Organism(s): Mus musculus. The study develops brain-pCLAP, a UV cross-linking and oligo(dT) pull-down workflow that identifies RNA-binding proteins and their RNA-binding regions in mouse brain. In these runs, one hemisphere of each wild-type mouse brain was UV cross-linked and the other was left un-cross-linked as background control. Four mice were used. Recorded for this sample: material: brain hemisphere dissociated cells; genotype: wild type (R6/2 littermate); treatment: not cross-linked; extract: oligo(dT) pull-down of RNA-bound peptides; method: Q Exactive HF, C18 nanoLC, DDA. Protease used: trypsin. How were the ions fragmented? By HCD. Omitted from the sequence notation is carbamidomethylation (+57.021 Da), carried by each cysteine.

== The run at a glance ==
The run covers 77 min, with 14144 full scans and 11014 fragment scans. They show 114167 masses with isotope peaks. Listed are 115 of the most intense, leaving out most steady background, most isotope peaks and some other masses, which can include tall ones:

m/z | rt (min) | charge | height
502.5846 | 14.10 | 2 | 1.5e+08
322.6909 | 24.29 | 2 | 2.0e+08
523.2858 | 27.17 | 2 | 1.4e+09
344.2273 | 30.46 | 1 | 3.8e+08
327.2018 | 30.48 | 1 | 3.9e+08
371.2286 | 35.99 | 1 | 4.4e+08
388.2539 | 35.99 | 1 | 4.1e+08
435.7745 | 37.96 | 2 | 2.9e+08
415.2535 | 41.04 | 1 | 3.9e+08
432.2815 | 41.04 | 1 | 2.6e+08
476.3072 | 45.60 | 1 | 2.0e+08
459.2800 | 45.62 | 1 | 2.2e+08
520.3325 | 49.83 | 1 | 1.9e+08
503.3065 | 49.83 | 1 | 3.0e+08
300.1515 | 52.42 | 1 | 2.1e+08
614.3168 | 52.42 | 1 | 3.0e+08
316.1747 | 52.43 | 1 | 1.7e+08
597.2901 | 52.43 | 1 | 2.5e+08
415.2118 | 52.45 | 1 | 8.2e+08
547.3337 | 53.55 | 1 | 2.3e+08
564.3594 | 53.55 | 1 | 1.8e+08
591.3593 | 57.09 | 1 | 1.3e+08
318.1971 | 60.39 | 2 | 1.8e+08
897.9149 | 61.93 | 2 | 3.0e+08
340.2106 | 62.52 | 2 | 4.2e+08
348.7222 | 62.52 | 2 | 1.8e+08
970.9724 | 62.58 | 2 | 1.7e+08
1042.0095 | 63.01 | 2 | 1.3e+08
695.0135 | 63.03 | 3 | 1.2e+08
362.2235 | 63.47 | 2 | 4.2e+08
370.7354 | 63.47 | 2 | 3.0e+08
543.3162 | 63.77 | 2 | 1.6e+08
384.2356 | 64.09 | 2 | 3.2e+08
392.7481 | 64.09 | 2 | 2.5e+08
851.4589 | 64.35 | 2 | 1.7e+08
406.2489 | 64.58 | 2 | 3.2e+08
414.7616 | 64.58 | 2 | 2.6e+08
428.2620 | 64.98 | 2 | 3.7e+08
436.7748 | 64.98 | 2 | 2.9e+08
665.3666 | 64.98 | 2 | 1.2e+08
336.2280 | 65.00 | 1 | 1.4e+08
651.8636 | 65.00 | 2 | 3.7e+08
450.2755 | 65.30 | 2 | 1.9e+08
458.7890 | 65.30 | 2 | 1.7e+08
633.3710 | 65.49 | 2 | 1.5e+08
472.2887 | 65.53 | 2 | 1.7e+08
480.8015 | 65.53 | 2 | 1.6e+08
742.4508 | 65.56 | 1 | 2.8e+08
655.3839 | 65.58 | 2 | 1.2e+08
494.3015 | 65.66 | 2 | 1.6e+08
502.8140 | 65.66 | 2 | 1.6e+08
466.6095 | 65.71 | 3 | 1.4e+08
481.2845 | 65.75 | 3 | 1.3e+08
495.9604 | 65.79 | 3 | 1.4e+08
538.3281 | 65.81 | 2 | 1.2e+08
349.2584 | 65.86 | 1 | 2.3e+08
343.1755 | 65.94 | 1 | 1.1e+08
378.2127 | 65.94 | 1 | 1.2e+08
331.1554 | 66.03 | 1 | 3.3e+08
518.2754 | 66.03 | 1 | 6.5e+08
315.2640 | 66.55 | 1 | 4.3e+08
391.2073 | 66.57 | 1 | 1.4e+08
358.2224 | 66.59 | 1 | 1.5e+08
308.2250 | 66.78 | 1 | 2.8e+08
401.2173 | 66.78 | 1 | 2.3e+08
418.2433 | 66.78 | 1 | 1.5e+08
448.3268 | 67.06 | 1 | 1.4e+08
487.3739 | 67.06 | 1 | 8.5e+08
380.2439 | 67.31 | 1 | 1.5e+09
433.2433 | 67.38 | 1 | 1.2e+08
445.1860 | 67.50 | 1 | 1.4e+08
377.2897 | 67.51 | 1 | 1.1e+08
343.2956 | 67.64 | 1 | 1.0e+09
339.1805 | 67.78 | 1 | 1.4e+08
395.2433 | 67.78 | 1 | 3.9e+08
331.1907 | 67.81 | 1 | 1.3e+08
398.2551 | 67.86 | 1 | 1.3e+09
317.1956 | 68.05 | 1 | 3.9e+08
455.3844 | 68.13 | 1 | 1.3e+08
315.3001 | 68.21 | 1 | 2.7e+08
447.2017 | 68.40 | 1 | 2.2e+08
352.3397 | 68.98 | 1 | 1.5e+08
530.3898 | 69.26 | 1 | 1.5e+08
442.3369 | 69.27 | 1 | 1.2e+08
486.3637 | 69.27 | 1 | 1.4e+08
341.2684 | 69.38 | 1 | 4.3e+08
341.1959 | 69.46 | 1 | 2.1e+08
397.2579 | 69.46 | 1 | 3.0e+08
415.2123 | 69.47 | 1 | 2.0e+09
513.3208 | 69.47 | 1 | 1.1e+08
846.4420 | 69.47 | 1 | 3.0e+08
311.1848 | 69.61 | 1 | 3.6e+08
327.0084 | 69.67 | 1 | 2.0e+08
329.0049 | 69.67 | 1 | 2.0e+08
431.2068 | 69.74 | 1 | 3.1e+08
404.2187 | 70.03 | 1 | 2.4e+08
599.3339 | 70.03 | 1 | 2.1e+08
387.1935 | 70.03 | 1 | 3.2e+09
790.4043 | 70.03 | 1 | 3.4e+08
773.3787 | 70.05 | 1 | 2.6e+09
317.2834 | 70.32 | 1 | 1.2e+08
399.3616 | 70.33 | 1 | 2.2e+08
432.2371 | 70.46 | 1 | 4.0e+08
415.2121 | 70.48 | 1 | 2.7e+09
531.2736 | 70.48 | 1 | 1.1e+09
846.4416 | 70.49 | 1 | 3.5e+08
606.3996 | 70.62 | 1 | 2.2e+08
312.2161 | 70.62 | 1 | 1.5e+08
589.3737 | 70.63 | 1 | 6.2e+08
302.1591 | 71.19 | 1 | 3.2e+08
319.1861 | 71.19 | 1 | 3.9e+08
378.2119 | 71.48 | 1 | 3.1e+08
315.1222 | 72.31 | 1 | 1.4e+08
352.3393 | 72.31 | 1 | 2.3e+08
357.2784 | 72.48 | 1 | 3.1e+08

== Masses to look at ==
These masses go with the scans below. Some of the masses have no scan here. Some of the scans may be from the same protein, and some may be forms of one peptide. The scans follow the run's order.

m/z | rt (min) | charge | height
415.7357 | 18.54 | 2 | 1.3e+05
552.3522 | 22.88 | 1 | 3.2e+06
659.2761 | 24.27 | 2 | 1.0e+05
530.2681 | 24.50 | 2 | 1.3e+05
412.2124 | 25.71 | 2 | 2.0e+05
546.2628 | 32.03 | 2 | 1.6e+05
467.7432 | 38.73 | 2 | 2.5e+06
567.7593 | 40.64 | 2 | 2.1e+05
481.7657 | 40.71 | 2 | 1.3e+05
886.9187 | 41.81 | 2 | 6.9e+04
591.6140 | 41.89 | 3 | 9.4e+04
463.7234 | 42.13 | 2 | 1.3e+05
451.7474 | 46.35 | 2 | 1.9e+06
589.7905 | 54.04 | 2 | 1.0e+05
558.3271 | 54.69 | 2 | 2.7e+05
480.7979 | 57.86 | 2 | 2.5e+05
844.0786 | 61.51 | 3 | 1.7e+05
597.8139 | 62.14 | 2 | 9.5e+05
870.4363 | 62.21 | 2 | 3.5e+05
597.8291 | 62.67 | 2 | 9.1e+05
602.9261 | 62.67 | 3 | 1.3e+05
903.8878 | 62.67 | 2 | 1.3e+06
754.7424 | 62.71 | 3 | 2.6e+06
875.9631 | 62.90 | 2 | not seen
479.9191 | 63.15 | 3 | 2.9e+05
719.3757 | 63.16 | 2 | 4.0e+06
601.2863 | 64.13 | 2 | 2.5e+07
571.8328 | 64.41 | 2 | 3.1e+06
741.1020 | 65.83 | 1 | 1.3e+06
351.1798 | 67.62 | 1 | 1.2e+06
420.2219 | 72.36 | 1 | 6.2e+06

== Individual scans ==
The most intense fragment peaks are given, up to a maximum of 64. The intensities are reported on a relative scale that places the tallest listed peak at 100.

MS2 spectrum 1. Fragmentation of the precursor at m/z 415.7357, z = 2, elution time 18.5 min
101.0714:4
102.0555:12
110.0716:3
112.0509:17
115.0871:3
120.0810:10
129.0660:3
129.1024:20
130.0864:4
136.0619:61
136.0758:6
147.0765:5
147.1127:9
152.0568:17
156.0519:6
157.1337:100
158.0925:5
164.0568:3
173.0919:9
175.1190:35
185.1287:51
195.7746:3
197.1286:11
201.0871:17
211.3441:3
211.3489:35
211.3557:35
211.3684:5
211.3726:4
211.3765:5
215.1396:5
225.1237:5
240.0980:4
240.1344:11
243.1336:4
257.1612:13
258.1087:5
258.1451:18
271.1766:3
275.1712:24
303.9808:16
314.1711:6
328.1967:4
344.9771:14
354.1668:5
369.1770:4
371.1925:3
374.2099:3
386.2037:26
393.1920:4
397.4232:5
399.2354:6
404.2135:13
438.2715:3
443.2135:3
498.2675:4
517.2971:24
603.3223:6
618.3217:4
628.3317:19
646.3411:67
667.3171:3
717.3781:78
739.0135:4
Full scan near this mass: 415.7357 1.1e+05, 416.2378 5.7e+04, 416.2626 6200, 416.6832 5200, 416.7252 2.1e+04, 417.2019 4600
Identified fragments: {"y1": 147.1127, "y2": 275.1712, "y3": 404.2135, "y4": 517.2971, "y5": 646.3411, "y6": 717.3781, "b2": 185.1287, "b3": 314.1711, "y1-H2O": 129.1024, "y1-NH3": 130.0864, "y2-H2O": 257.1612, "y2-NH3": 258.1451, "y3-H2O": 386.2037, "y5-H2O": 628.3317, "a2": 157.1337, "AE-CO internal": 173.0919, "AE internal": 201.0871, "EL-CO internal": 215.1396, "EL-H2O internal": 225.1237, "EQ-H2O internal": 240.0980, "EL internal": 243.1336, "EQ internal": 258.1087, "LEQ internal": 371.1925, "AELE internal": 443.2135, "immonium Q": 101.0714, "immonium E": 102.0555}
Call: LAELEQK (confidence 0.99)
From: N-acetylmuramoyl-L-alanine amidase (Pglyrp2, Q8VCS0) (or a close relative)

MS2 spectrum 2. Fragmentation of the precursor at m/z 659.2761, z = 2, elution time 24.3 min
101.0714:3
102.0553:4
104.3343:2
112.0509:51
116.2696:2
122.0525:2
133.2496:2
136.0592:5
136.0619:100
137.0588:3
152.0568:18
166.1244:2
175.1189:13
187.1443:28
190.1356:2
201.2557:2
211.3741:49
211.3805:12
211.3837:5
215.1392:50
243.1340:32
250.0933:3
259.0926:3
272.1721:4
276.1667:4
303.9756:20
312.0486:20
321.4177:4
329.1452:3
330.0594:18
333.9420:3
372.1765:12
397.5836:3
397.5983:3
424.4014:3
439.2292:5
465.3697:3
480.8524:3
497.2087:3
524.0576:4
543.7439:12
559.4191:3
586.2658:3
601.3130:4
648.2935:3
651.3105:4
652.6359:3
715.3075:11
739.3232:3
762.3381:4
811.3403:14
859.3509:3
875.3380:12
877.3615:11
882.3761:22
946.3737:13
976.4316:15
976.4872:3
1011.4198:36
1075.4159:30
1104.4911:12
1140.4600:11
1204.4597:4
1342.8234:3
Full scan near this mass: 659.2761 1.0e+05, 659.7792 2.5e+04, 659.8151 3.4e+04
Identified fragments: {"y1": 175.1189, "y2": 276.1667, "y3": 439.2292, "y4": 586.2658, "y5": 715.3075, "y6": 875.3380, "y7": 946.3737, "y8": 1075.4159, "y9": 1204.4597, "b2": 243.1340, "b3": 372.1765, "y5-CH4SO": 651.3105, "y6-CH4SO": 811.3403, "y7-CH4SO": 882.3761, "y8-CH4SO": 1011.4198, "y9-CH4SO": 1140.4600, "a2": 215.1392, "immonium E": 102.0553}
Call: IEEACEM(+15.99)YTR (confidence 0.99)
From: Beta-soluble NSF attachment protein (Napb, P28663)

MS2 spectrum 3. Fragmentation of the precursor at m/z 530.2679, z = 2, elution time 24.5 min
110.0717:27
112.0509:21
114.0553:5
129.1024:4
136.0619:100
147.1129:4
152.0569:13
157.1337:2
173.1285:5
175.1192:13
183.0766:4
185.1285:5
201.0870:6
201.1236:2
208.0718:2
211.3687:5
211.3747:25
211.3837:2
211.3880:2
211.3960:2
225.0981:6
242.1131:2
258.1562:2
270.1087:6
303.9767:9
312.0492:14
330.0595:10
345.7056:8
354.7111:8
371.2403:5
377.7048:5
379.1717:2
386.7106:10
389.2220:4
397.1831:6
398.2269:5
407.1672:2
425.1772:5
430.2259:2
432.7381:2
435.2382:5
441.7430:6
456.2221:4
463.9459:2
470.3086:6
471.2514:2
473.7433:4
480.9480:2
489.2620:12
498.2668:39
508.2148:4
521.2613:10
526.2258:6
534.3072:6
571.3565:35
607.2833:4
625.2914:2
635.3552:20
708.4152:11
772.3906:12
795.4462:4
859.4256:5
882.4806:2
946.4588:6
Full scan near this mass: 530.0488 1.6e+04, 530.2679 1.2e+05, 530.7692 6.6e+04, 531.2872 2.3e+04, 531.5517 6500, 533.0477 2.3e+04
Identified fragments: {"y1": 175.1192, "y3": 435.2382, "y4": 534.3072, "y5": 635.3552, "y6++": 386.7106, "y7++": 430.2259, "y8++": 473.7433, "b1": 114.0553, "b2": 201.0870, "b4": 425.1772, "b5": 526.2258, "b6": 625.2914, "y2-CH4SO": 258.1562, "y3-CH4SO": 371.2403, "y4-CH4SO": 470.3086, "y5-CH4SO": 571.3565, "y6-CH4SO": 708.4152, "y6-CH4SO++": 354.7111, "y6-H2O++": 377.7048, "y7-CH4SO": 795.4462, "y7-CH4SO++": 398.2269, "y8-CH4SO": 882.4806, "y8-CH4SO++": 441.7430, "b2-H2O": 183.0766, "b3-H2O": 270.1087, "b4-H2O": 407.1672, "b5-H2O": 508.2148, "b6-H2O": 607.2833, "a4": 397.1831, "precursor-CH4SO++": 498.2668, "precursor-H2O++": 521.2613, "immonium H": 110.0717}
Call: (+42.01)-ASSHTVLM(+15.99)R (confidence 0.99)
From: 3'(2'),5'-bisphosphate nucleotidase 1 (Bpnt1, Q9Z0S1)

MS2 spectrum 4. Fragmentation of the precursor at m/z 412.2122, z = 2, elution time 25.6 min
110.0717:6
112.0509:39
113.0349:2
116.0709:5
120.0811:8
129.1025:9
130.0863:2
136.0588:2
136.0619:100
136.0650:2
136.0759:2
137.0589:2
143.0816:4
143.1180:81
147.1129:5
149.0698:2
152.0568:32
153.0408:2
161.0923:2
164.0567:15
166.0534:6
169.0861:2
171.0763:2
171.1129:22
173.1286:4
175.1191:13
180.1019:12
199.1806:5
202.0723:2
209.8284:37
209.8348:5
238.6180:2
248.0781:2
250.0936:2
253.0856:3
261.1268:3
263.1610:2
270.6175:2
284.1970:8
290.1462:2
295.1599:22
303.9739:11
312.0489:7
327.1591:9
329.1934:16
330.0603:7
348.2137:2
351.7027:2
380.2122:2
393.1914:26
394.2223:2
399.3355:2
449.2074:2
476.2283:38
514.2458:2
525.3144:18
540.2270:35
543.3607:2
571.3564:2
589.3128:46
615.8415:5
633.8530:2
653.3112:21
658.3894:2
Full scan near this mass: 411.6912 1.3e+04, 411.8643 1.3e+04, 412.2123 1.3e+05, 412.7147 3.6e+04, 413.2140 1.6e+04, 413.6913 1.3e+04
Identified fragments: {"y1": 175.1191, "y3": 393.1914, "y4": 540.2270, "y4++": 270.6175, "y5": 653.3112, "y5++": 327.1591, "b2": 171.1129, "b3": 284.1970, "y3-CH4SO": 329.1934, "y4-CH4SO": 476.2283, "y4-CH4SO++": 238.6180, "y5-CH4SO": 589.3128, "y5-CH4SO++": 295.1599, "a2": 143.1180, "precursor-CH4SO++": 380.2122}
Call: GLLM(+15.99)AM(+15.99)R (confidence 0.95)
From: Metabotropic glutamate receptor 5 (Grm5, Q3UVX5)

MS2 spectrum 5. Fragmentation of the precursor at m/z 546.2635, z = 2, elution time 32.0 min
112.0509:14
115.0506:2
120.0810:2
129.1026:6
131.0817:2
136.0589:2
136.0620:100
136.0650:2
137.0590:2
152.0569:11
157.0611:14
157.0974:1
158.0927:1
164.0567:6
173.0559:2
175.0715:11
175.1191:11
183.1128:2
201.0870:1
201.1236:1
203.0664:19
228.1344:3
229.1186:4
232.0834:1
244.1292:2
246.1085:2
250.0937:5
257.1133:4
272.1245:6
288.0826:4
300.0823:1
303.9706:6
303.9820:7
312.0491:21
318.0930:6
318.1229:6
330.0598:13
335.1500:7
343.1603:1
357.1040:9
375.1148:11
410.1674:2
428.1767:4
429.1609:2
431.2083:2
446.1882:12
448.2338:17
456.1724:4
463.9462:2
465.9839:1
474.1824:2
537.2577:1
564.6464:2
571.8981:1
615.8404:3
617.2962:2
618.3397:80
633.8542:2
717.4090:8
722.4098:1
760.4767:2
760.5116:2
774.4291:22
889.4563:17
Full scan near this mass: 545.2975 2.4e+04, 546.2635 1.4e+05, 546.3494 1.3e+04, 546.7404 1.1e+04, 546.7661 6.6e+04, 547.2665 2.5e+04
Identified fragments: {"y1": 175.1191, "y2": 335.1500, "y3": 448.2338, "y5": 618.3397, "y6": 717.4090, "y7": 774.4291, "y8": 889.4563, "b2": 203.0664, "b3": 318.0930, "b4": 375.1148, "b5": 474.1824, "y1-NH3": 158.0927, "y2-NH3": 318.1229, "y3-NH3": 431.2083, "b3-H2O": 300.0823, "b4-H2O": 357.1040, "b5-H2O": 456.1724, "a2": 175.0715, "a5": 446.1882, "precursor-H2O++": 537.2577, "GV-CO internal": 129.1026, "GV internal": 157.0974, "DG internal": 173.0559, "GVA internal": 228.1344, "DGV internal": 272.1245, "DDG internal": 288.0826, "DGVA internal": 343.1603}
Call: SDDGVAVICR (confidence 0.99)
From: Cell adhesion molecule 2 (Cadm2, Q8BLQ9)

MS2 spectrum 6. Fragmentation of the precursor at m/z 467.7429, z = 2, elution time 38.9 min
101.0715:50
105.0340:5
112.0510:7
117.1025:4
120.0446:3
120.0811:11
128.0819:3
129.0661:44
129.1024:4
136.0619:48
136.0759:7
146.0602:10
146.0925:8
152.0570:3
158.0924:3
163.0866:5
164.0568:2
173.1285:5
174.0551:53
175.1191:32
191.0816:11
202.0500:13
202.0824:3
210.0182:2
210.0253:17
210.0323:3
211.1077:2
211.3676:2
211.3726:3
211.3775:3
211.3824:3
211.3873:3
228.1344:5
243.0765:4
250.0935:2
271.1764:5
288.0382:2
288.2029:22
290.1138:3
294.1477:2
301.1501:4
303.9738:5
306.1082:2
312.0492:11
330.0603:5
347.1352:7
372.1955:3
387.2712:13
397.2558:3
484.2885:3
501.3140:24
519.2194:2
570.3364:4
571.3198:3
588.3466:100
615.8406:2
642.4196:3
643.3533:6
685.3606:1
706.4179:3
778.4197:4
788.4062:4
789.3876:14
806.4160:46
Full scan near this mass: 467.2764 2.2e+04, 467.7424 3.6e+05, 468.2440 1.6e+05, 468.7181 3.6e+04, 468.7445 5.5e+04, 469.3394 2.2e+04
Identified fragments: {"y1": 175.1191, "y2": 288.2029, "y3": 387.2712, "y4": 501.3140, "y5": 588.3466, "y6": 806.4160, "b2": 129.0661, "b3": 347.1352, "y1-NH3": 158.0924, "y2-NH3": 271.1764, "y4-NH3": 484.2885, "y5-H2O": 570.3364, "y5-NH3": 571.3198, "y6-H2O": 788.4062, "y6-NH3": 789.3876, "a2": 101.0715, "SN internal": 202.0824, "AW(+31.99) internal": 290.1138, "SNV internal": 301.1501, "W(+31.99)S internal": 306.1082, "W(+31.99)SNV internal": 519.2194}
Call: GAW(+31.99)SNVLR (confidence 0.90)
From: ADP/ATP translocase 1 (Slc25a4, P48962) (or a close relative)

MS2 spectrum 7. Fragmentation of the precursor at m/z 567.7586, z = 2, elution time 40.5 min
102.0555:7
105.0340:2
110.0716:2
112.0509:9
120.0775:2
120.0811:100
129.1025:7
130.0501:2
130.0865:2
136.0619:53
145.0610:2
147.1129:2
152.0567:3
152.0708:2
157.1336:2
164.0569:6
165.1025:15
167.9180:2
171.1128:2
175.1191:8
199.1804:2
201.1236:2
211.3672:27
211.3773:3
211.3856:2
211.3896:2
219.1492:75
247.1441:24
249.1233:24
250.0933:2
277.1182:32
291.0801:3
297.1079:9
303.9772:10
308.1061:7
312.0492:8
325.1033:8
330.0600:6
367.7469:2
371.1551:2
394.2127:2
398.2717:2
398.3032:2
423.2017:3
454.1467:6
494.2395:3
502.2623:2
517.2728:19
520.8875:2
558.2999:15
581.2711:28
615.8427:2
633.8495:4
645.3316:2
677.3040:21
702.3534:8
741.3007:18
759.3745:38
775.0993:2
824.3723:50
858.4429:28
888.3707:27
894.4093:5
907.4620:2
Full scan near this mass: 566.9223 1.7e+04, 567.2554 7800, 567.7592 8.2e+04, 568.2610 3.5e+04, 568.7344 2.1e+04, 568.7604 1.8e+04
Identified fragments: {"y1": 175.1191, "y3": 423.2017, "y4": 494.2395, "y5": 581.2711, "y6": 741.3007, "y6++": 371.1551, "y7": 888.3707, "b2": 247.1441, "b3": 394.2127, "y5-CH4SO": 517.2728, "y6-CH4SO": 677.3040, "y7-CH4SO": 824.3723, "a2": 219.1492, "immonium F": 120.0811}
Call: FVFCSATM(+15.99)R (confidence 0.99)
From: Protein SCAI (Scai, Q8C8N2)

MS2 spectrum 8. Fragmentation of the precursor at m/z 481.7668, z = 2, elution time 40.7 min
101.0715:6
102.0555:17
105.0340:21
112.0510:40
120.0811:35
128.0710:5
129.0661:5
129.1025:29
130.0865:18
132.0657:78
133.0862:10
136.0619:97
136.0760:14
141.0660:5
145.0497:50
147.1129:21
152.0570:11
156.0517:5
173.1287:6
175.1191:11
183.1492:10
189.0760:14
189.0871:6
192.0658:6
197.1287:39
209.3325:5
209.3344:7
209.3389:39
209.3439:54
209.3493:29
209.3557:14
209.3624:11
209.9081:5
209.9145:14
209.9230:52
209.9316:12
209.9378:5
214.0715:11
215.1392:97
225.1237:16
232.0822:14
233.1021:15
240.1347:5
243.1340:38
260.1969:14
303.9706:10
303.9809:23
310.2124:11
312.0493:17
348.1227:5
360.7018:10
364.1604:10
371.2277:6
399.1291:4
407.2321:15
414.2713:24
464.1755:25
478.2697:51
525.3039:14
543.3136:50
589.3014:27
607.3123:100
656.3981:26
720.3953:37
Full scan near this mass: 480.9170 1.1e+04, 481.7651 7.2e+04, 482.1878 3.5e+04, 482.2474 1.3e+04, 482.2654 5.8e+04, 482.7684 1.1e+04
Identified fragments: {"y1": 147.1129, "y2": 260.1969, "y3": 407.2321, "y4": 478.2697, "y5": 607.3123, "y6": 720.3953, "y6++": 360.7018, "b2": 243.1340, "y1-H2O": 129.1025, "y1-NH3": 130.0865, "y4-CH4SO": 414.2713, "y5-CH4SO": 543.3136, "y5-H2O": 589.3014, "y6-CH4SO": 656.3981, "b2-H2O": 225.1237, "a1": 102.0555, "a2": 215.1392, "EAM(+15.99) internal": 348.1227}
Call: ELIEAM(+15.99)LK (confidence 0.99)
From: Lysosome membrane protein 2 (Scarb2, O35114)

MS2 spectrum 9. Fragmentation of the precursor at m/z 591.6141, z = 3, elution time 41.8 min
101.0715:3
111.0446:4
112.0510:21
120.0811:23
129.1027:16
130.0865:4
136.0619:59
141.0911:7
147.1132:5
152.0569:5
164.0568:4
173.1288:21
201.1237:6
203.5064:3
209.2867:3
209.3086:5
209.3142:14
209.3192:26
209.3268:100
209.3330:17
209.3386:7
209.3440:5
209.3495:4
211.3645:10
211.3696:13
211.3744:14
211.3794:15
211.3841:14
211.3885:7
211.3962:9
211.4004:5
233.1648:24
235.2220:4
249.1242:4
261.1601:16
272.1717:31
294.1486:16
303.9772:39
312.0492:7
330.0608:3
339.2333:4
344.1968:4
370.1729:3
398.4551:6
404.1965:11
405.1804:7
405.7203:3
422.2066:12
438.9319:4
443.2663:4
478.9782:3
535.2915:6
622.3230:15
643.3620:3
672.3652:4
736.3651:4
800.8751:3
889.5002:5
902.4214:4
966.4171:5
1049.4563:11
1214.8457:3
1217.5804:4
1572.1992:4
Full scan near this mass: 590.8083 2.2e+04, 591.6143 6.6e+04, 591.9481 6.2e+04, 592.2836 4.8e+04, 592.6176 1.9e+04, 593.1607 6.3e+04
Identified fragments: {"y1": 147.1132, "y2": 294.1486, "y3": 422.2066, "y4": 535.2915, "y5": 622.3230, "y6": 736.3651, "y8": 966.4171, "b2": 261.1601, "y1-H2O": 129.1027, "y1-NH3": 130.0865, "y3-H2O": 404.1965, "y3-NH3": 405.1804, "y6-CH4SO": 672.3652, "y8-CH4SO": 902.4214, "y9-CH4SO": 1049.4563, "b3-H2O": 344.1968, "b4-H2O": 443.2663, "a2": 233.1648, "immonium Q": 101.0715, "immonium F": 120.0811}
Call: IFTVAQM(+15.99)DDNSIQM(+15.99)K (confidence 0.99)
From: Solute carrier family 12 member 5 (Slc12a5, Q91V14) (or a close relative)

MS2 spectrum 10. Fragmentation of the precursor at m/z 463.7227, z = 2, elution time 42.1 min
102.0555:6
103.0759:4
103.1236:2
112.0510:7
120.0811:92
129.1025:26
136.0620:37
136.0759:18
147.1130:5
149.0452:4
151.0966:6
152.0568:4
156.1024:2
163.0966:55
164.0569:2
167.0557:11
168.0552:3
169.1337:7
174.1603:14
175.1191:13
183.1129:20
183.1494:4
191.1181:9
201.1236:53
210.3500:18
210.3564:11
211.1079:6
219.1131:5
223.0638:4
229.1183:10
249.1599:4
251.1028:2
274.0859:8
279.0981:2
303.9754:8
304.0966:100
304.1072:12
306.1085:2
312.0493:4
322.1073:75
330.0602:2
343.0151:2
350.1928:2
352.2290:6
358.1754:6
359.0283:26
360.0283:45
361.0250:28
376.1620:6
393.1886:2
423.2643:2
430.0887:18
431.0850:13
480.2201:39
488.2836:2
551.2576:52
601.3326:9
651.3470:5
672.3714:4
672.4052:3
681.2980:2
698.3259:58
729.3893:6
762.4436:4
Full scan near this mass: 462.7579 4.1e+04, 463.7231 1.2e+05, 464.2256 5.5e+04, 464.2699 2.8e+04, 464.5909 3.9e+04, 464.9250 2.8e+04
Identified fragments: {"y1": 175.1191, "y2": 393.1886, "y3": 480.2201, "y4": 551.2576, "y5": 698.3259, "b2": 229.1183, "y2-NH3": 376.1620, "y5-NH3": 681.2980, "b2-H2O": 211.1079, "b3-H2O": 358.1754, "a1": 102.0555, "a2": 201.1236, "immonium F": 120.0811}
Call: EVFASW(+31.99)R (confidence 0.90)
From: Ras/Rap GTPase-activating protein SynGAP (Syngap1, F6SEU4) (or a close relative)

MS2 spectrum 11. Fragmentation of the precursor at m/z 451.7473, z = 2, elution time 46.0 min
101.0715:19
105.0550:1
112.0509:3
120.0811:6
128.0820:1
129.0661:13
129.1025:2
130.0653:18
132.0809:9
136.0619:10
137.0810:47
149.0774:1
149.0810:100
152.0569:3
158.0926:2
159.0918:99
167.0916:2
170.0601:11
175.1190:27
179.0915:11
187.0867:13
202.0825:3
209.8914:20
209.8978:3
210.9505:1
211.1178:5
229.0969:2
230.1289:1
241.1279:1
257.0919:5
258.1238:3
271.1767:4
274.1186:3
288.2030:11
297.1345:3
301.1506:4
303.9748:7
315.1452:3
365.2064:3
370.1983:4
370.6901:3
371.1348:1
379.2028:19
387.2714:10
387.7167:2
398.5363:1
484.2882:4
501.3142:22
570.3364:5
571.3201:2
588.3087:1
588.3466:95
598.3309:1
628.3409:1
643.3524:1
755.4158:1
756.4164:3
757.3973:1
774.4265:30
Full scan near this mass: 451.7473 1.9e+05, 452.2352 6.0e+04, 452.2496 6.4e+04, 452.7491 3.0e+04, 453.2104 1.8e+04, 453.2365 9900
Against scan 6, the neutral mass is about 31.99 Da lighter. Shared peaks include scan 6's b2, y1, y2, y3, y4 and y5. Shifted by that mass: scan 6's b3 to 315.1452, y6 to 774.4265.
Identified fragments: {"y1": 175.1190, "y2": 288.2030, "y3": 387.2714, "y4": 501.3142, "y5": 588.3466, "y6": 774.4265, "y6++": 387.7167, "b2": 129.0661, "b3": 315.1452, "y1-NH3": 158.0926, "y2-NH3": 271.1767, "y4-NH3": 484.2882, "y5-H2O": 570.3364, "y5-NH3": 571.3201, "y6-H2O": 756.4164, "y6-NH3": 757.3973, "y6-NH3++": 379.2028, "b3-H2O": 297.1345, "a2": 101.0715, "SN internal": 202.0825, "AW-CO internal": 230.1289, "AW internal": 258.1238, "WS internal": 274.1186, "SNV internal": 301.1506, "immonium W": 159.0918}
Call: GAWSNVLR (confidence 0.99)
From: ADP/ATP translocase 1 (Slc25a4, P48962) (or a close relative)

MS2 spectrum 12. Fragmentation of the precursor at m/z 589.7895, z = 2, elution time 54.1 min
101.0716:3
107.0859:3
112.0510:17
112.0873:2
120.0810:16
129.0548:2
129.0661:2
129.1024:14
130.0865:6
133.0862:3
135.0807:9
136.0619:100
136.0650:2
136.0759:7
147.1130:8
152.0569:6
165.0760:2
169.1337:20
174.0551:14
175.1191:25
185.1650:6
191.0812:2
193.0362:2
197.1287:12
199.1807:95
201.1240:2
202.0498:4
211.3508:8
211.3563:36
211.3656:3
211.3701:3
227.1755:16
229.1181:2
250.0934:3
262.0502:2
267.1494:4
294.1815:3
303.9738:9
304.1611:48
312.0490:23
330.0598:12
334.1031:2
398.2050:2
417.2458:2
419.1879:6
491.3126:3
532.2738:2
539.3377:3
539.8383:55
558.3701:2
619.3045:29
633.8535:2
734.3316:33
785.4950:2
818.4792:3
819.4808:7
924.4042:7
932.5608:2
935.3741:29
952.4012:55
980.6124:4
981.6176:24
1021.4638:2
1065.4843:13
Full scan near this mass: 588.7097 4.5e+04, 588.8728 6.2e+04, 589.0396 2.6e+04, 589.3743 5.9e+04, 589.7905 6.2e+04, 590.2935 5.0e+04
Identified fragments: {"y1": 175.1191, "y2": 304.1611, "y3": 419.1879, "y4": 532.2738, "y5": 619.3045, "y6": 734.3316, "y7": 952.4012, "y8": 1065.4843, "b2": 227.1755, "y7-NH3": 935.3741, "a2": 199.1807, "a3": 417.2458, "SL internal": 201.1240, "LD internal": 229.1181, "W(+31.99)D internal": 334.1031, "immonium R-NH3": 112.0873}
Call: LIW(+31.99)DSLDER (confidence 0.90)
From: Dystonin (Dst, Q91ZU6)

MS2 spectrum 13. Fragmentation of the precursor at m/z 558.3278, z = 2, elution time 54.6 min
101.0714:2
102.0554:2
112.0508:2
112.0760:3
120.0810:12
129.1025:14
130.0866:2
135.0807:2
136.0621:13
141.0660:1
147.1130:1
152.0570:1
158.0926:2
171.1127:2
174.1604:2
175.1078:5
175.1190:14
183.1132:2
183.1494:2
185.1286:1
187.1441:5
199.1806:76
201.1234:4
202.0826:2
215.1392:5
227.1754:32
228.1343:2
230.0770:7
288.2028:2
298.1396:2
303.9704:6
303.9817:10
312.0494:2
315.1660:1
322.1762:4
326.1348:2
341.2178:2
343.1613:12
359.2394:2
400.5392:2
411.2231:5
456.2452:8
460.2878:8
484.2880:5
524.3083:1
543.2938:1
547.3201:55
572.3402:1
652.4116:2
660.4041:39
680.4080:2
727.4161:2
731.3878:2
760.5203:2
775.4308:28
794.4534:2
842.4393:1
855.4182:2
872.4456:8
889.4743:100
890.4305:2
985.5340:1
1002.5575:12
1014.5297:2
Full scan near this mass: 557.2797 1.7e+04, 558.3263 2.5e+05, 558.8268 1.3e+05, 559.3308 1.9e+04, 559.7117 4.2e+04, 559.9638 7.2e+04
Identified fragments: {"y1": 175.1190, "y2": 288.2028, "y3": 359.2394, "y4": 460.2878, "y5": 547.3201, "y6": 660.4041, "y7": 775.4308, "y8": 889.4743, "y9": 1002.5575, "b2": 227.1754, "b3": 341.2178, "b4": 456.2452, "y1-NH3": 158.0926, "y8-NH3": 872.4456, "y9-NH3": 985.5340, "a2": 199.1806, "IS-H2O internal": 183.1132, "AL internal": 185.1286, "IS internal": 201.1234, "ND-CO internal": 202.0826, "LN internal": 228.1343, "ND internal": 230.0770, "LND internal": 343.1613}
Call: LLNDISTALR (confidence 0.99)
From: Ras/Rap GTPase-activating protein SynGAP (Syngap1, F6SEU4)

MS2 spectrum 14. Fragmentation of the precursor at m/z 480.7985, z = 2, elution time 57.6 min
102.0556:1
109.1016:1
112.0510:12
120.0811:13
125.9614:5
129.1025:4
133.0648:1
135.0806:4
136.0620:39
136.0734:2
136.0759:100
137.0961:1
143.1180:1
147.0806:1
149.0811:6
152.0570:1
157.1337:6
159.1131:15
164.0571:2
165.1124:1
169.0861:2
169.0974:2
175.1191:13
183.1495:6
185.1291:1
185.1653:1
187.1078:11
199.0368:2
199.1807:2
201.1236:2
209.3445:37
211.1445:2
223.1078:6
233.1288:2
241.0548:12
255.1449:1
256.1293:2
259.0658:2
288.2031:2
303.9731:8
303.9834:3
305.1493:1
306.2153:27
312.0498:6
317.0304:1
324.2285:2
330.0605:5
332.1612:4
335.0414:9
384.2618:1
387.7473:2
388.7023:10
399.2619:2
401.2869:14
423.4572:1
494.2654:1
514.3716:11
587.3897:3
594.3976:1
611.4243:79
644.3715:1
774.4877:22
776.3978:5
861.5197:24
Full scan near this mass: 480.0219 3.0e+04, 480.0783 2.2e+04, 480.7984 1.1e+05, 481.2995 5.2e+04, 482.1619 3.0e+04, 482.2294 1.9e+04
Identified fragments: {"y1": 175.1191, "y2": 288.2031, "y3": 401.2869, "y4": 514.3716, "y5": 611.4243, "y5++": 306.2153, "y6": 774.4877, "y6++": 387.7473, "y7": 861.5197, "b2": 187.1078, "y3-NH3": 384.2618, "y5-NH3": 594.3976, "b2-H2O": 169.0974, "b3-H2O": 332.1612, "a2": 159.1131, "PL-CO internal": 183.1495, "PL internal": 211.1445, "PLL internal": 324.2285, "immonium Y": 136.0759}
Call: VSYPLLIR (confidence 0.99)
From: Contactin-associated protein 1 (Cntnap1, O54991)

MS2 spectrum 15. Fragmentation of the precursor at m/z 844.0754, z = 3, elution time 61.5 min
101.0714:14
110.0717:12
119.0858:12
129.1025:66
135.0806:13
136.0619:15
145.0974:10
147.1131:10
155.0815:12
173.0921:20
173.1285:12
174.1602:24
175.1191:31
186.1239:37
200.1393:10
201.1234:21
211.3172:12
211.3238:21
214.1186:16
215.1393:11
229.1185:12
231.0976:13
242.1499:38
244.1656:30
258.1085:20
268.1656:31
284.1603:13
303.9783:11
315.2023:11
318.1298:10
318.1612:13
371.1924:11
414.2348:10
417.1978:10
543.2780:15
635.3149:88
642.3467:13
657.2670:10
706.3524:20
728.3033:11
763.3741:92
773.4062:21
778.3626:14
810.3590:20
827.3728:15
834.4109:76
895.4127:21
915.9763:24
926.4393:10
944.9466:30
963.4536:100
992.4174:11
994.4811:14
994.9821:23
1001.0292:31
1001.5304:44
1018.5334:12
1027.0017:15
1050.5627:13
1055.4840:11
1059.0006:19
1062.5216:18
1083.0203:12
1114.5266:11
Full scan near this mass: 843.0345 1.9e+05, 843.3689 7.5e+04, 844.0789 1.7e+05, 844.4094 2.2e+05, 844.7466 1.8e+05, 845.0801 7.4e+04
Identified fragments: {"y1": 175.1191, "y5": 635.3149, "y5++": 318.1612, "y6": 706.3524, "y7": 763.3741, "y8": 834.4109, "y9": 963.4536, "y10": 1062.5216, "y15++": 810.3590, "y17++": 895.4127, "y18++": 944.9466, "y19++": 994.4811, "y20++": 1059.0006, "b2": 173.0921, "b4": 414.2348, "b5": 543.2780, "b6": 642.3467, "y15-CH4SO++": 778.3626, "y20-CH4SO++": 1027.0017, "y21-NH3++": 1114.5266, "b2-H2O": 155.0815, "b3-H2O": 268.1656, "a2": 145.0974, "EV-CO internal": 201.1234, "TL internal": 215.1393, "EV internal": 229.1185, "LQ internal": 242.1499, "QE internal": 258.1085, "LQE internal": 371.1924, "immonium Q": 101.0714, "immonium H": 110.0717, "y19++ isotope": 994.9821}
Call: ATLQEVVGLHSDM(+15.99)AVEAGAPYAER (confidence 0.90)
From: a variant or close relative of Immunoglobulin superfamily member 8 (Igsf8, Q8R366)

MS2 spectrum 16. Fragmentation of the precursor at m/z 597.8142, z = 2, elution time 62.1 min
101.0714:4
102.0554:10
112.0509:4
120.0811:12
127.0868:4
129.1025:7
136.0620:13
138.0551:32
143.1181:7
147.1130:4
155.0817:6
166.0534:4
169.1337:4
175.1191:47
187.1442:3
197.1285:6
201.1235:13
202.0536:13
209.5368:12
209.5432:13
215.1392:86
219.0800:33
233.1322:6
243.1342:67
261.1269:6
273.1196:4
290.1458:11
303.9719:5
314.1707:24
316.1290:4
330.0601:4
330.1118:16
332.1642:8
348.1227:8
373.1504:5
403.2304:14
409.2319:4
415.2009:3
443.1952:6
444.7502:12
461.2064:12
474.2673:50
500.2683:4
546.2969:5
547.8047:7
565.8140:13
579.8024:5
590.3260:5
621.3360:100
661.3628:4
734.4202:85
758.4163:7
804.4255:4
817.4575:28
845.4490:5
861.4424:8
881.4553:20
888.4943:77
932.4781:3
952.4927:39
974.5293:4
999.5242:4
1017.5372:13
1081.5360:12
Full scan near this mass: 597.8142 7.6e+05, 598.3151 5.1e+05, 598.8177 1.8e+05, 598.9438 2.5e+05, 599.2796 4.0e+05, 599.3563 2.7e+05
Identified fragments: {"y1": 175.1191, "y2": 290.1458, "y3": 403.2304, "y4": 474.2673, "y5": 621.3360, "y6": 734.4202, "y7": 881.4553, "y8": 952.4927, "y9": 1081.5360, "b2": 243.1342, "b3": 314.1707, "b4": 461.2064, "y2-NH3": 273.1196, "y7-CH4SO": 817.4575, "y8-CH4SO": 888.4943, "y9-CH4SO": 1017.5372, "b4-H2O": 443.1952, "a2": 215.1392, "precursor-CH4SO++": 565.8140, "AM(+15.99) internal": 219.0800, "M(+15.99)L-CO internal": 233.1322, "M(+15.99)L internal": 261.1269, "EAM(+15.99)-H2O internal": 330.1118, "AM(+15.99)L internal": 332.1642, "EAM(+15.99) internal": 348.1227, "immonium E": 102.0554, "immonium F": 120.0811}
Call: LEAM(+15.99)LFALDR (confidence 0.99)
From: Metabotropic glutamate receptor 2 (Grm2, Q14BI2) (or a close relative)

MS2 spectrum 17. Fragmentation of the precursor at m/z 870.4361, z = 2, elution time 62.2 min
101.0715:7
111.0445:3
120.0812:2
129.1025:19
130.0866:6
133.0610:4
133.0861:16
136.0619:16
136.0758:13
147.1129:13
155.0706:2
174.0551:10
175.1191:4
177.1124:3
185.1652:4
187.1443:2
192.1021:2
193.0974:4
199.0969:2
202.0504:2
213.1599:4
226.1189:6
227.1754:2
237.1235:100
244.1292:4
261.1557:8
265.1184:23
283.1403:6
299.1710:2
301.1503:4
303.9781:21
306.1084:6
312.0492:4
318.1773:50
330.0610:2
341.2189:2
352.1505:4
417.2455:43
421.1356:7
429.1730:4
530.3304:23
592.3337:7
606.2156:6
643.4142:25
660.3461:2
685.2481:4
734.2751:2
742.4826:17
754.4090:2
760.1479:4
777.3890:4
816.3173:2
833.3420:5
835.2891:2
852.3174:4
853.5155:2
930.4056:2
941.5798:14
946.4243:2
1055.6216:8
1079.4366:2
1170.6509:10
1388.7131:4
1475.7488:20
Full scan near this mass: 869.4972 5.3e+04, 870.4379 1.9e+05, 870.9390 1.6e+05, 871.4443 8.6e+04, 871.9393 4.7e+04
Identified fragments: {"y1": 147.1129, "y2": 261.1557, "y3": 318.1773, "y4": 417.2455, "y5": 530.3304, "y6": 643.4142, "y7": 742.4826, "y9": 941.5798, "y10": 1055.6216, "y11": 1170.6509, "y12": 1388.7131, "y13": 1475.7488, "b2": 265.1184, "b3": 352.1505, "b5": 685.2481, "y1-H2O": 129.1025, "y1-NH3": 130.0866, "y2-NH3": 244.1292, "y3-NH3": 301.1503, "y8-NH3": 853.5155, "b7-H2O": 852.3174, "b9-H2O": 1079.4366, "a2": 237.1235, "VI-CO internal": 185.1652, "VI internal": 213.1599, "IL internal": 227.1754, "AQV internal": 299.1710, "SW(+31.99) internal": 306.1084, "QVI internal": 341.2189, "SW(+31.99)D internal": 421.1356, "DNAQ internal": 429.1730, "immonium Q": 101.0715, "immonium Y": 136.0758}
Call: TYSW(+31.99)DNAQVILVGNK (confidence 0.45); or TYSW(+31.99)DNAQVLLVGNK (confidence 0.45)
From: Ras-related protein Rab-3A (Rab3a, P63011) (or a close relative)

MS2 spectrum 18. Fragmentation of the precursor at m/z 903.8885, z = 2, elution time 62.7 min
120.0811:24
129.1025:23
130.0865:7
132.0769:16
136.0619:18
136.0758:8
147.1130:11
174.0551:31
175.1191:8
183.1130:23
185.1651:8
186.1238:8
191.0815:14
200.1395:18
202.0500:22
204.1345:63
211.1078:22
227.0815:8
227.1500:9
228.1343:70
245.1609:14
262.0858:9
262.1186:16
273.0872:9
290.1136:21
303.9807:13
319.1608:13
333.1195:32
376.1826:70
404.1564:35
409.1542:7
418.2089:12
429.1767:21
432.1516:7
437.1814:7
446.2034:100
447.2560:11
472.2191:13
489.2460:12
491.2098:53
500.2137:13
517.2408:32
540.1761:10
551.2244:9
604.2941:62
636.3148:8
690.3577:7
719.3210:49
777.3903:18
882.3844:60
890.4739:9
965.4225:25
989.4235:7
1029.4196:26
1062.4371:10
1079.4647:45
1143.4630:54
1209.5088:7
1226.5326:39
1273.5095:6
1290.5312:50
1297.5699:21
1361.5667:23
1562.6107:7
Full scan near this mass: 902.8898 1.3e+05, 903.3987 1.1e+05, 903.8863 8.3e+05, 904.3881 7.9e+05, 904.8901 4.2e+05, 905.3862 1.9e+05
Identified fragments: {"y1": 147.1130, "y2": 204.1345, "y3": 319.1608, "y4": 376.1826, "y5": 491.2098, "y6": 604.2941, "y7": 719.3210, "y8": 882.3844, "y9": 1029.4196, "y10": 1143.4630, "y11": 1290.5312, "y12": 1361.5667, "b2": 228.1343, "b3": 446.2034, "b4": 517.2408, "y1-H2O": 129.1025, "y1-NH3": 130.0865, "y2-H2O": 186.1238, "y9-CH4SO": 965.4225, "y10-CH4SO": 1079.4647, "y11-CH4SO": 1226.5326, "y11-NH3": 1273.5095, "y12-CH4SO": 1297.5699, "y13-NH3": 1562.6107, "b2-NH3": 211.1078, "b3-NH3": 429.1767, "b4-NH3": 500.2137, "a2": 200.1395, "a3": 418.2089, "a4": 489.2460, "NM(+15.99) internal": 262.0858, "FN internal": 262.1186, "W(+31.99)A internal": 290.1136, "NW(+31.99) internal": 333.1195, "NW(+31.99)A internal": 404.1564, "FNM(+15.99) internal": 409.1542, "W(+31.99)AF internal": 437.1814, "NM(+15.99)YD internal": 540.1761, "NW(+31.99)AF internal": 551.2244, "immonium F": 120.0811, "immonium Y": 136.0758}
Call: LNW(+31.99)AFNM(+15.99)YDLDGDGK (confidence 0.90)
From: Visinin-like protein 1 (Vsnl1, P62761)

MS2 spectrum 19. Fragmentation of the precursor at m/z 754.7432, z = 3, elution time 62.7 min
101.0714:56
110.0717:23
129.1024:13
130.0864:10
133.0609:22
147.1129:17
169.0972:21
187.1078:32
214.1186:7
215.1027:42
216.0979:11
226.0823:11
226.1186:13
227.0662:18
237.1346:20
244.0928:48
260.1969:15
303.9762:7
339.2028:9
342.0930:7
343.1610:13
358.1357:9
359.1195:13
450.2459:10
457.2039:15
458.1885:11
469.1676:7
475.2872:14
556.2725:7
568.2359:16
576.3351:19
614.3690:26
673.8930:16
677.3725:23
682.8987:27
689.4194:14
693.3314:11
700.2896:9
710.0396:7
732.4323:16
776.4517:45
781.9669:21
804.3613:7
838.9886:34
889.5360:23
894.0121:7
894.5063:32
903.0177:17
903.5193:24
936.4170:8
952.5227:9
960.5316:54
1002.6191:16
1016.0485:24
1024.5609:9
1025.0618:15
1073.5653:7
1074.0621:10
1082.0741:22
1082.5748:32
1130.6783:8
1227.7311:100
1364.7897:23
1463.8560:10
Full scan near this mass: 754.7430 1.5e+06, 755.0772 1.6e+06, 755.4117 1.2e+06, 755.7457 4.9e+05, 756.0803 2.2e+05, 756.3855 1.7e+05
Identified fragments: {"y1": 147.1129, "y2": 260.1969, "y4": 475.2872, "y5": 576.3351, "y6": 689.4194, "y7": 776.4517, "y8": 889.5360, "y9": 1002.6191, "y10": 1130.6783, "y11": 1227.7311, "y11++": 614.3690, "y12": 1364.7897, "y12++": 682.8987, "y13": 1463.8560, "y13++": 732.4323, "y14++": 781.9669, "y15++": 838.9886, "y16++": 903.0177, "y17++": 960.5316, "y18++": 1024.5609, "y19++": 1082.0741, "b2": 215.1027, "b3": 343.1610, "b4": 458.1885, "b6": 700.2896, "y1-H2O": 129.1024, "y1-NH3": 130.0864, "y12-H2O++": 673.8930, "y16-H2O++": 894.0121, "y16-NH3++": 894.5063, "y18-NH3++": 1016.0485, "y19-NH3++": 1073.5653, "b5-H2O": 568.2359, "a2": 187.1078, "NV internal": 214.1186, "SQ internal": 216.0979, "PQ internal": 226.1186, "VH internal": 237.1346, "DQ internal": 244.0928, "PQL internal": 339.2028, "DQN internal": 358.1357, "DQD internal": 359.1195, "NVVH internal": 450.2459, "DQNV internal": 457.2039, "immonium Q": 101.0714, "immonium H": 110.0717, "y16++ isotope": 903.5193, "y18++ isotope": 1025.0618, "y19-NH3++ isotope": 1074.0621, "y19++ isotope": 1082.5748}
Call: VDQDQNVVHPQLLSLTSQLK (confidence 0.99)
From: Solute carrier family 12 member 5 (Slc12a5, Q91V14)

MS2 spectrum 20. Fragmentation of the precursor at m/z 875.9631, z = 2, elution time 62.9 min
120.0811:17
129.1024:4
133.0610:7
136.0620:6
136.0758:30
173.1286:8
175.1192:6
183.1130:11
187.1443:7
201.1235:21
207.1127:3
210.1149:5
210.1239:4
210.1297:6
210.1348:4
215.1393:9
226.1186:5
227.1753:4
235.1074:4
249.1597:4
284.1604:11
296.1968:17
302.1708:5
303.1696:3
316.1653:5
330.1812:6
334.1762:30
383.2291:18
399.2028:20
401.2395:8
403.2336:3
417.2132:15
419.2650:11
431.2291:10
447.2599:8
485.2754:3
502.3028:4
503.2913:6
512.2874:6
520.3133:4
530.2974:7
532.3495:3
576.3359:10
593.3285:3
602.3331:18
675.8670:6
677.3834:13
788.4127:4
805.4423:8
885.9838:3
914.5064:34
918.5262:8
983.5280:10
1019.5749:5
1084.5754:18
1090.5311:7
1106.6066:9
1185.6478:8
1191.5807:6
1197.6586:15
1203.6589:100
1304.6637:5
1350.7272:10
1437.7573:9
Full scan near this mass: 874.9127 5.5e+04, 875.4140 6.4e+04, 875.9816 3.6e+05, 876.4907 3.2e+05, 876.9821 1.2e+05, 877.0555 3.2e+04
Identified fragments: {"y1": 175.1192, "y5": 503.2913, "y10": 1090.5311, "y11": 1191.5807, "y12": 1304.6637, "b3": 334.1762, "b4": 447.2599, "b3-H2O": 316.1653, "a4": 419.2650, "immonium Y": 136.0758}
Call: LGYILTCP(+15.99)SNLGTGLR (confidence 0.25)
From: Creatine kinase B-type (Ckb, Q04447) (or a close relative), if the peptide is right

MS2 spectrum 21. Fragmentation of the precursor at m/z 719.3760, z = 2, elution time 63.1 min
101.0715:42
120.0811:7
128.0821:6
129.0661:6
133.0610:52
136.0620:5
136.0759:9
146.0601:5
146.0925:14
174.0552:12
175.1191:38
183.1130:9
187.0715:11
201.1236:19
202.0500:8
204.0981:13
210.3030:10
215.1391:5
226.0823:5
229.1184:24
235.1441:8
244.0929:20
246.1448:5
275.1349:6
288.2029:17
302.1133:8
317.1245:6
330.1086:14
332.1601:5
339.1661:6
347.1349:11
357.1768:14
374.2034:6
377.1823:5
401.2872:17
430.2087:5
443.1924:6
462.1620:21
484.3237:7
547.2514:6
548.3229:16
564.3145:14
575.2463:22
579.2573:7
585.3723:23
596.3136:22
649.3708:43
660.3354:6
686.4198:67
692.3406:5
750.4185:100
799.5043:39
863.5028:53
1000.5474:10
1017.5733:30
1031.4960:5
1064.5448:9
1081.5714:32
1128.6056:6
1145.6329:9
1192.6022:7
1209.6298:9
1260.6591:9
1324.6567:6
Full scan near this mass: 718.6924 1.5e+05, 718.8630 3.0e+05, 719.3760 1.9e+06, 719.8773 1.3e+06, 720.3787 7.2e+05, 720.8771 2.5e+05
Identified fragments: {"y1": 175.1191, "y2": 288.2029, "y3": 401.2872, "y4": 548.3229, "y5": 649.3708, "y6": 750.4185, "y7": 863.5028, "y8": 1081.5714, "y9": 1209.6298, "y10": 1324.6567, "b2": 229.1184, "b3": 357.1768, "b4": 575.2463, "y4-CH4SO": 484.3237, "y5-CH4SO": 585.3723, "y6-CH4SO": 686.4198, "y7-CH4SO": 799.5043, "y8-CH4SO": 1017.5733, "y8-NH3": 1064.5448, "y9-CH4SO": 1145.6329, "y9-NH3": 1192.6022, "y9-H2O++": 596.3136, "y10-CH4SO": 1260.6591, "b3-H2O": 339.1661, "a2": 201.1236, "a4": 547.2514, "LT internal": 215.1391, "DQ internal": 244.0929, "W(+31.99)L internal": 332.1601, "QW(+31.99) internal": 347.1349, "DQW(+31.99) internal": 462.1620, "immonium Q": 101.0715}
Call: LDQW(+31.99)LTTM(+15.99)LLR (confidence 0.90)
From: Beta-soluble NSF attachment protein (Napb, P28663) (or a close relative)

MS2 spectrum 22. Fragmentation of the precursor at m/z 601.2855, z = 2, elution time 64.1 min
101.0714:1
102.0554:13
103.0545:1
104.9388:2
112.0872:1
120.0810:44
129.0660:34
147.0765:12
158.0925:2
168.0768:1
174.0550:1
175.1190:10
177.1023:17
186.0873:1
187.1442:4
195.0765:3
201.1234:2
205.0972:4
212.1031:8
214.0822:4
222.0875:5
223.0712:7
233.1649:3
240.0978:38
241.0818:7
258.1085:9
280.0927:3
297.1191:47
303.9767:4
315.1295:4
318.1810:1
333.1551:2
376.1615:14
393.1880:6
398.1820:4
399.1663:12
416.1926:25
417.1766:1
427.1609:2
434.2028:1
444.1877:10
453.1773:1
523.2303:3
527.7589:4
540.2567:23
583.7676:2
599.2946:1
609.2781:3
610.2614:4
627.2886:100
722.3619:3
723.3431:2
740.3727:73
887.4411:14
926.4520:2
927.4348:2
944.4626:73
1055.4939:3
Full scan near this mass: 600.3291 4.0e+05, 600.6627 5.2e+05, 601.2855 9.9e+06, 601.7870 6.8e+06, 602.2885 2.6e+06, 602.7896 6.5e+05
Identified fragments: {"y1": 175.1190, "y2": 393.1880, "y3": 540.2567, "y4": 627.2886, "y5": 740.3727, "y6": 887.4411, "y7": 944.4626, "b2": 258.1085, "b3": 315.1295, "y1-NH3": 158.0925, "y2-NH3": 376.1615, "y3-NH3": 523.2303, "y4-H2O": 609.2781, "y4-NH3": 610.2614, "y5-H2O": 722.3619, "y5-NH3": 723.3431, "y7-H2O": 926.4520, "y7-NH3": 927.4348, "y8-NH3": 1055.4939, "y8-H2O++": 527.7589, "b2-H2O": 240.0978, "b2-NH3": 241.0818, "b3-H2O": 297.1191, "b4-H2O": 444.1877, "a1": 102.0554, "GF-CO internal": 177.1023, "QG internal": 186.0873, "LS internal": 201.1234, "GF internal": 205.0972, "GFL internal": 318.1810, "QGF internal": 333.1551, "SFW(+31.99) internal": 453.1773, "immonium Q": 101.0714, "immonium R-NH3": 112.0872, "immonium F": 120.0810}
Call: EQGFLSFW(+31.99)R (confidence 0.90)
From: ADP/ATP translocase 1 (Slc25a4, P48962)

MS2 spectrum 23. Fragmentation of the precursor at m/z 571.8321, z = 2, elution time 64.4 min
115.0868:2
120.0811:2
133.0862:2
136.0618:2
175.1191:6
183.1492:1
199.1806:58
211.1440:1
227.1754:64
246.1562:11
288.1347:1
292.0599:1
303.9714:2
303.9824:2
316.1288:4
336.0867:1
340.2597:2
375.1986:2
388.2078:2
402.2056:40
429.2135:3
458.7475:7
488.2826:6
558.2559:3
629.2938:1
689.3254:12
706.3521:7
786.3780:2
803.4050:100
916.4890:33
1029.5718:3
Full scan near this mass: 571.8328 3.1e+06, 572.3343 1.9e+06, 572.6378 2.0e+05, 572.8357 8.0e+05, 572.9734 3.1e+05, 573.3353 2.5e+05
Identified fragments: {"y1": 175.1191, "y2": 246.1562, "y3": 375.1986, "y4": 488.2826, "y5": 706.3521, "y6": 803.4050, "y6++": 402.2056, "y7": 916.4890, "y7++": 458.7475, "y8": 1029.5718, "b2": 227.1754, "b3": 340.2597, "y5-NH3": 689.3254, "y6-NH3": 786.3780, "a2": 199.1806, "LP-CO internal": 183.1492, "LP internal": 211.1440, "PW(+31.99)-CO internal": 288.1347, "PW(+31.99) internal": 316.1288, "LPW(+31.99) internal": 429.2135, "PW(+31.99)LE internal": 558.2559, "PW(+31.99)LEA internal": 629.2938}
Call: LLLPW(+31.99)LEAR (confidence 0.90)
From: Clathrin heavy chain 1 (Cltc, Q68FD5)

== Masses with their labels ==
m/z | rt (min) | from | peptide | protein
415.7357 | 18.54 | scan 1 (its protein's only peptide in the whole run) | LAELEQK | Pglyrp2 (or a close relative) (rests on one peptide)
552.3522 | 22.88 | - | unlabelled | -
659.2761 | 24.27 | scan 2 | IEEACEM(+15.99)YTR | Napb
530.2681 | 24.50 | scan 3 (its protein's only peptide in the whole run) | (+42.01)-ASSHTVLM(+15.99)R | Bpnt1 (rests on one peptide)
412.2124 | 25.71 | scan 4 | GLLM(+15.99)AM(+15.99)R | Grm5
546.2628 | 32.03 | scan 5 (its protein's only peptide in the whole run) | SDDGVAVICR | Cadm2 (rests on one peptide)
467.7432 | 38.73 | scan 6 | GAW(+31.99)SNVLR | Slc25a4 (or a close relative)
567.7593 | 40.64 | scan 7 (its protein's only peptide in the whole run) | FVFCSATM(+15.99)R | Scai (rests on one peptide)
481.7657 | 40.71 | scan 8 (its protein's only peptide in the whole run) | ELIEAM(+15.99)LK | Scarb2 (rests on one peptide)
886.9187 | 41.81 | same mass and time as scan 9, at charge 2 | IFTVAQM(+15.99)DDNSIQM(+15.99)K | Slc12a5 (or a close relative)
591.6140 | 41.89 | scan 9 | IFTVAQM(+15.99)DDNSIQM(+15.99)K | Slc12a5 (or a close relative)
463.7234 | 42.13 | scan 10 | EVFASW(+31.99)R | Syngap1 (or a close relative)
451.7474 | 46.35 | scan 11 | GAWSNVLR | Slc25a4 (or a close relative)
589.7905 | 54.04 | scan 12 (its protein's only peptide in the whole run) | LIW(+31.99)DSLDER | Dst (rests on one peptide)
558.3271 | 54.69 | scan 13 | LLNDISTALR | Syngap1
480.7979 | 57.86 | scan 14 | VSYPLLIR | Cntnap1
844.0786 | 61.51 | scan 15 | ATLQEVVGLHSDM(+15.99)AVEAGAPYAER | a variant or close relative of Igsf8
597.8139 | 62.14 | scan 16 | LEAM(+15.99)LFALDR | Grm2 (or a close relative)
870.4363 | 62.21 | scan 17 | TYSW(+31.99)DNAQVILVGNK (I or L uncertain) | Rab3a (or a close relative)
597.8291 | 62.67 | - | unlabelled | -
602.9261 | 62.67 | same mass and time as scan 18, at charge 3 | LNW(+31.99)AFNM(+15.99)YDLDGDGK | Vsnl1
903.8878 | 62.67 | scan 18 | LNW(+31.99)AFNM(+15.99)YDLDGDGK | Vsnl1
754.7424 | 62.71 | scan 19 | VDQDQNVVHPQLLSLTSQLK | Slc12a5
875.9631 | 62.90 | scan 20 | LGYILTCP(+15.99)SNLGTGLR (only a guess) | Ckb (or a close relative), if the peptide is right
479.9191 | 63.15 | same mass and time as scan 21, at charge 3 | LDQW(+31.99)LTTM(+15.99)LLR | Napb (or a close relative)
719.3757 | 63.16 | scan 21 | LDQW(+31.99)LTTM(+15.99)LLR | Napb (or a close relative)
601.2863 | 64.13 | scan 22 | EQGFLSFW(+31.99)R | Slc25a4
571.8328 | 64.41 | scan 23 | LLLPW(+31.99)LEAR | Cltc
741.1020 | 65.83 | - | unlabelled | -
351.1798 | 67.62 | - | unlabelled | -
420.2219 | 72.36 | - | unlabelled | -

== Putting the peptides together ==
- Scans 2 and 21: 2 peptides of Beta-soluble NSF attachment protein (Napb, P28663). These scans cover residues 38-47 and 272-282 of its 298 residues. 1 of the peptides could also come from a close relative.
- Scans 6, 11 and 22: 2 peptides of ADP/ATP translocase 1 (Slc25a4, P48962). These scans cover residues 64-72 and 273-280 of its 298 residues. 1 of the peptides could also come from a close relative.
- Scans 9 and 19: 2 peptides of Solute carrier family 12 member 5 (Slc12a5, Q91V14). These scans cover residues 703-722 and 881-895 of its 1138 residues. 1 of the peptides could also come from a close relative.
- Scans 10 and 13: 2 peptides of Ras/Rap GTPase-activating protein SynGAP (Syngap1, F6SEU4). These scans cover residues 567-573 and 717-726 of its 1340 residues. 1 of the peptides could also come from a close relative.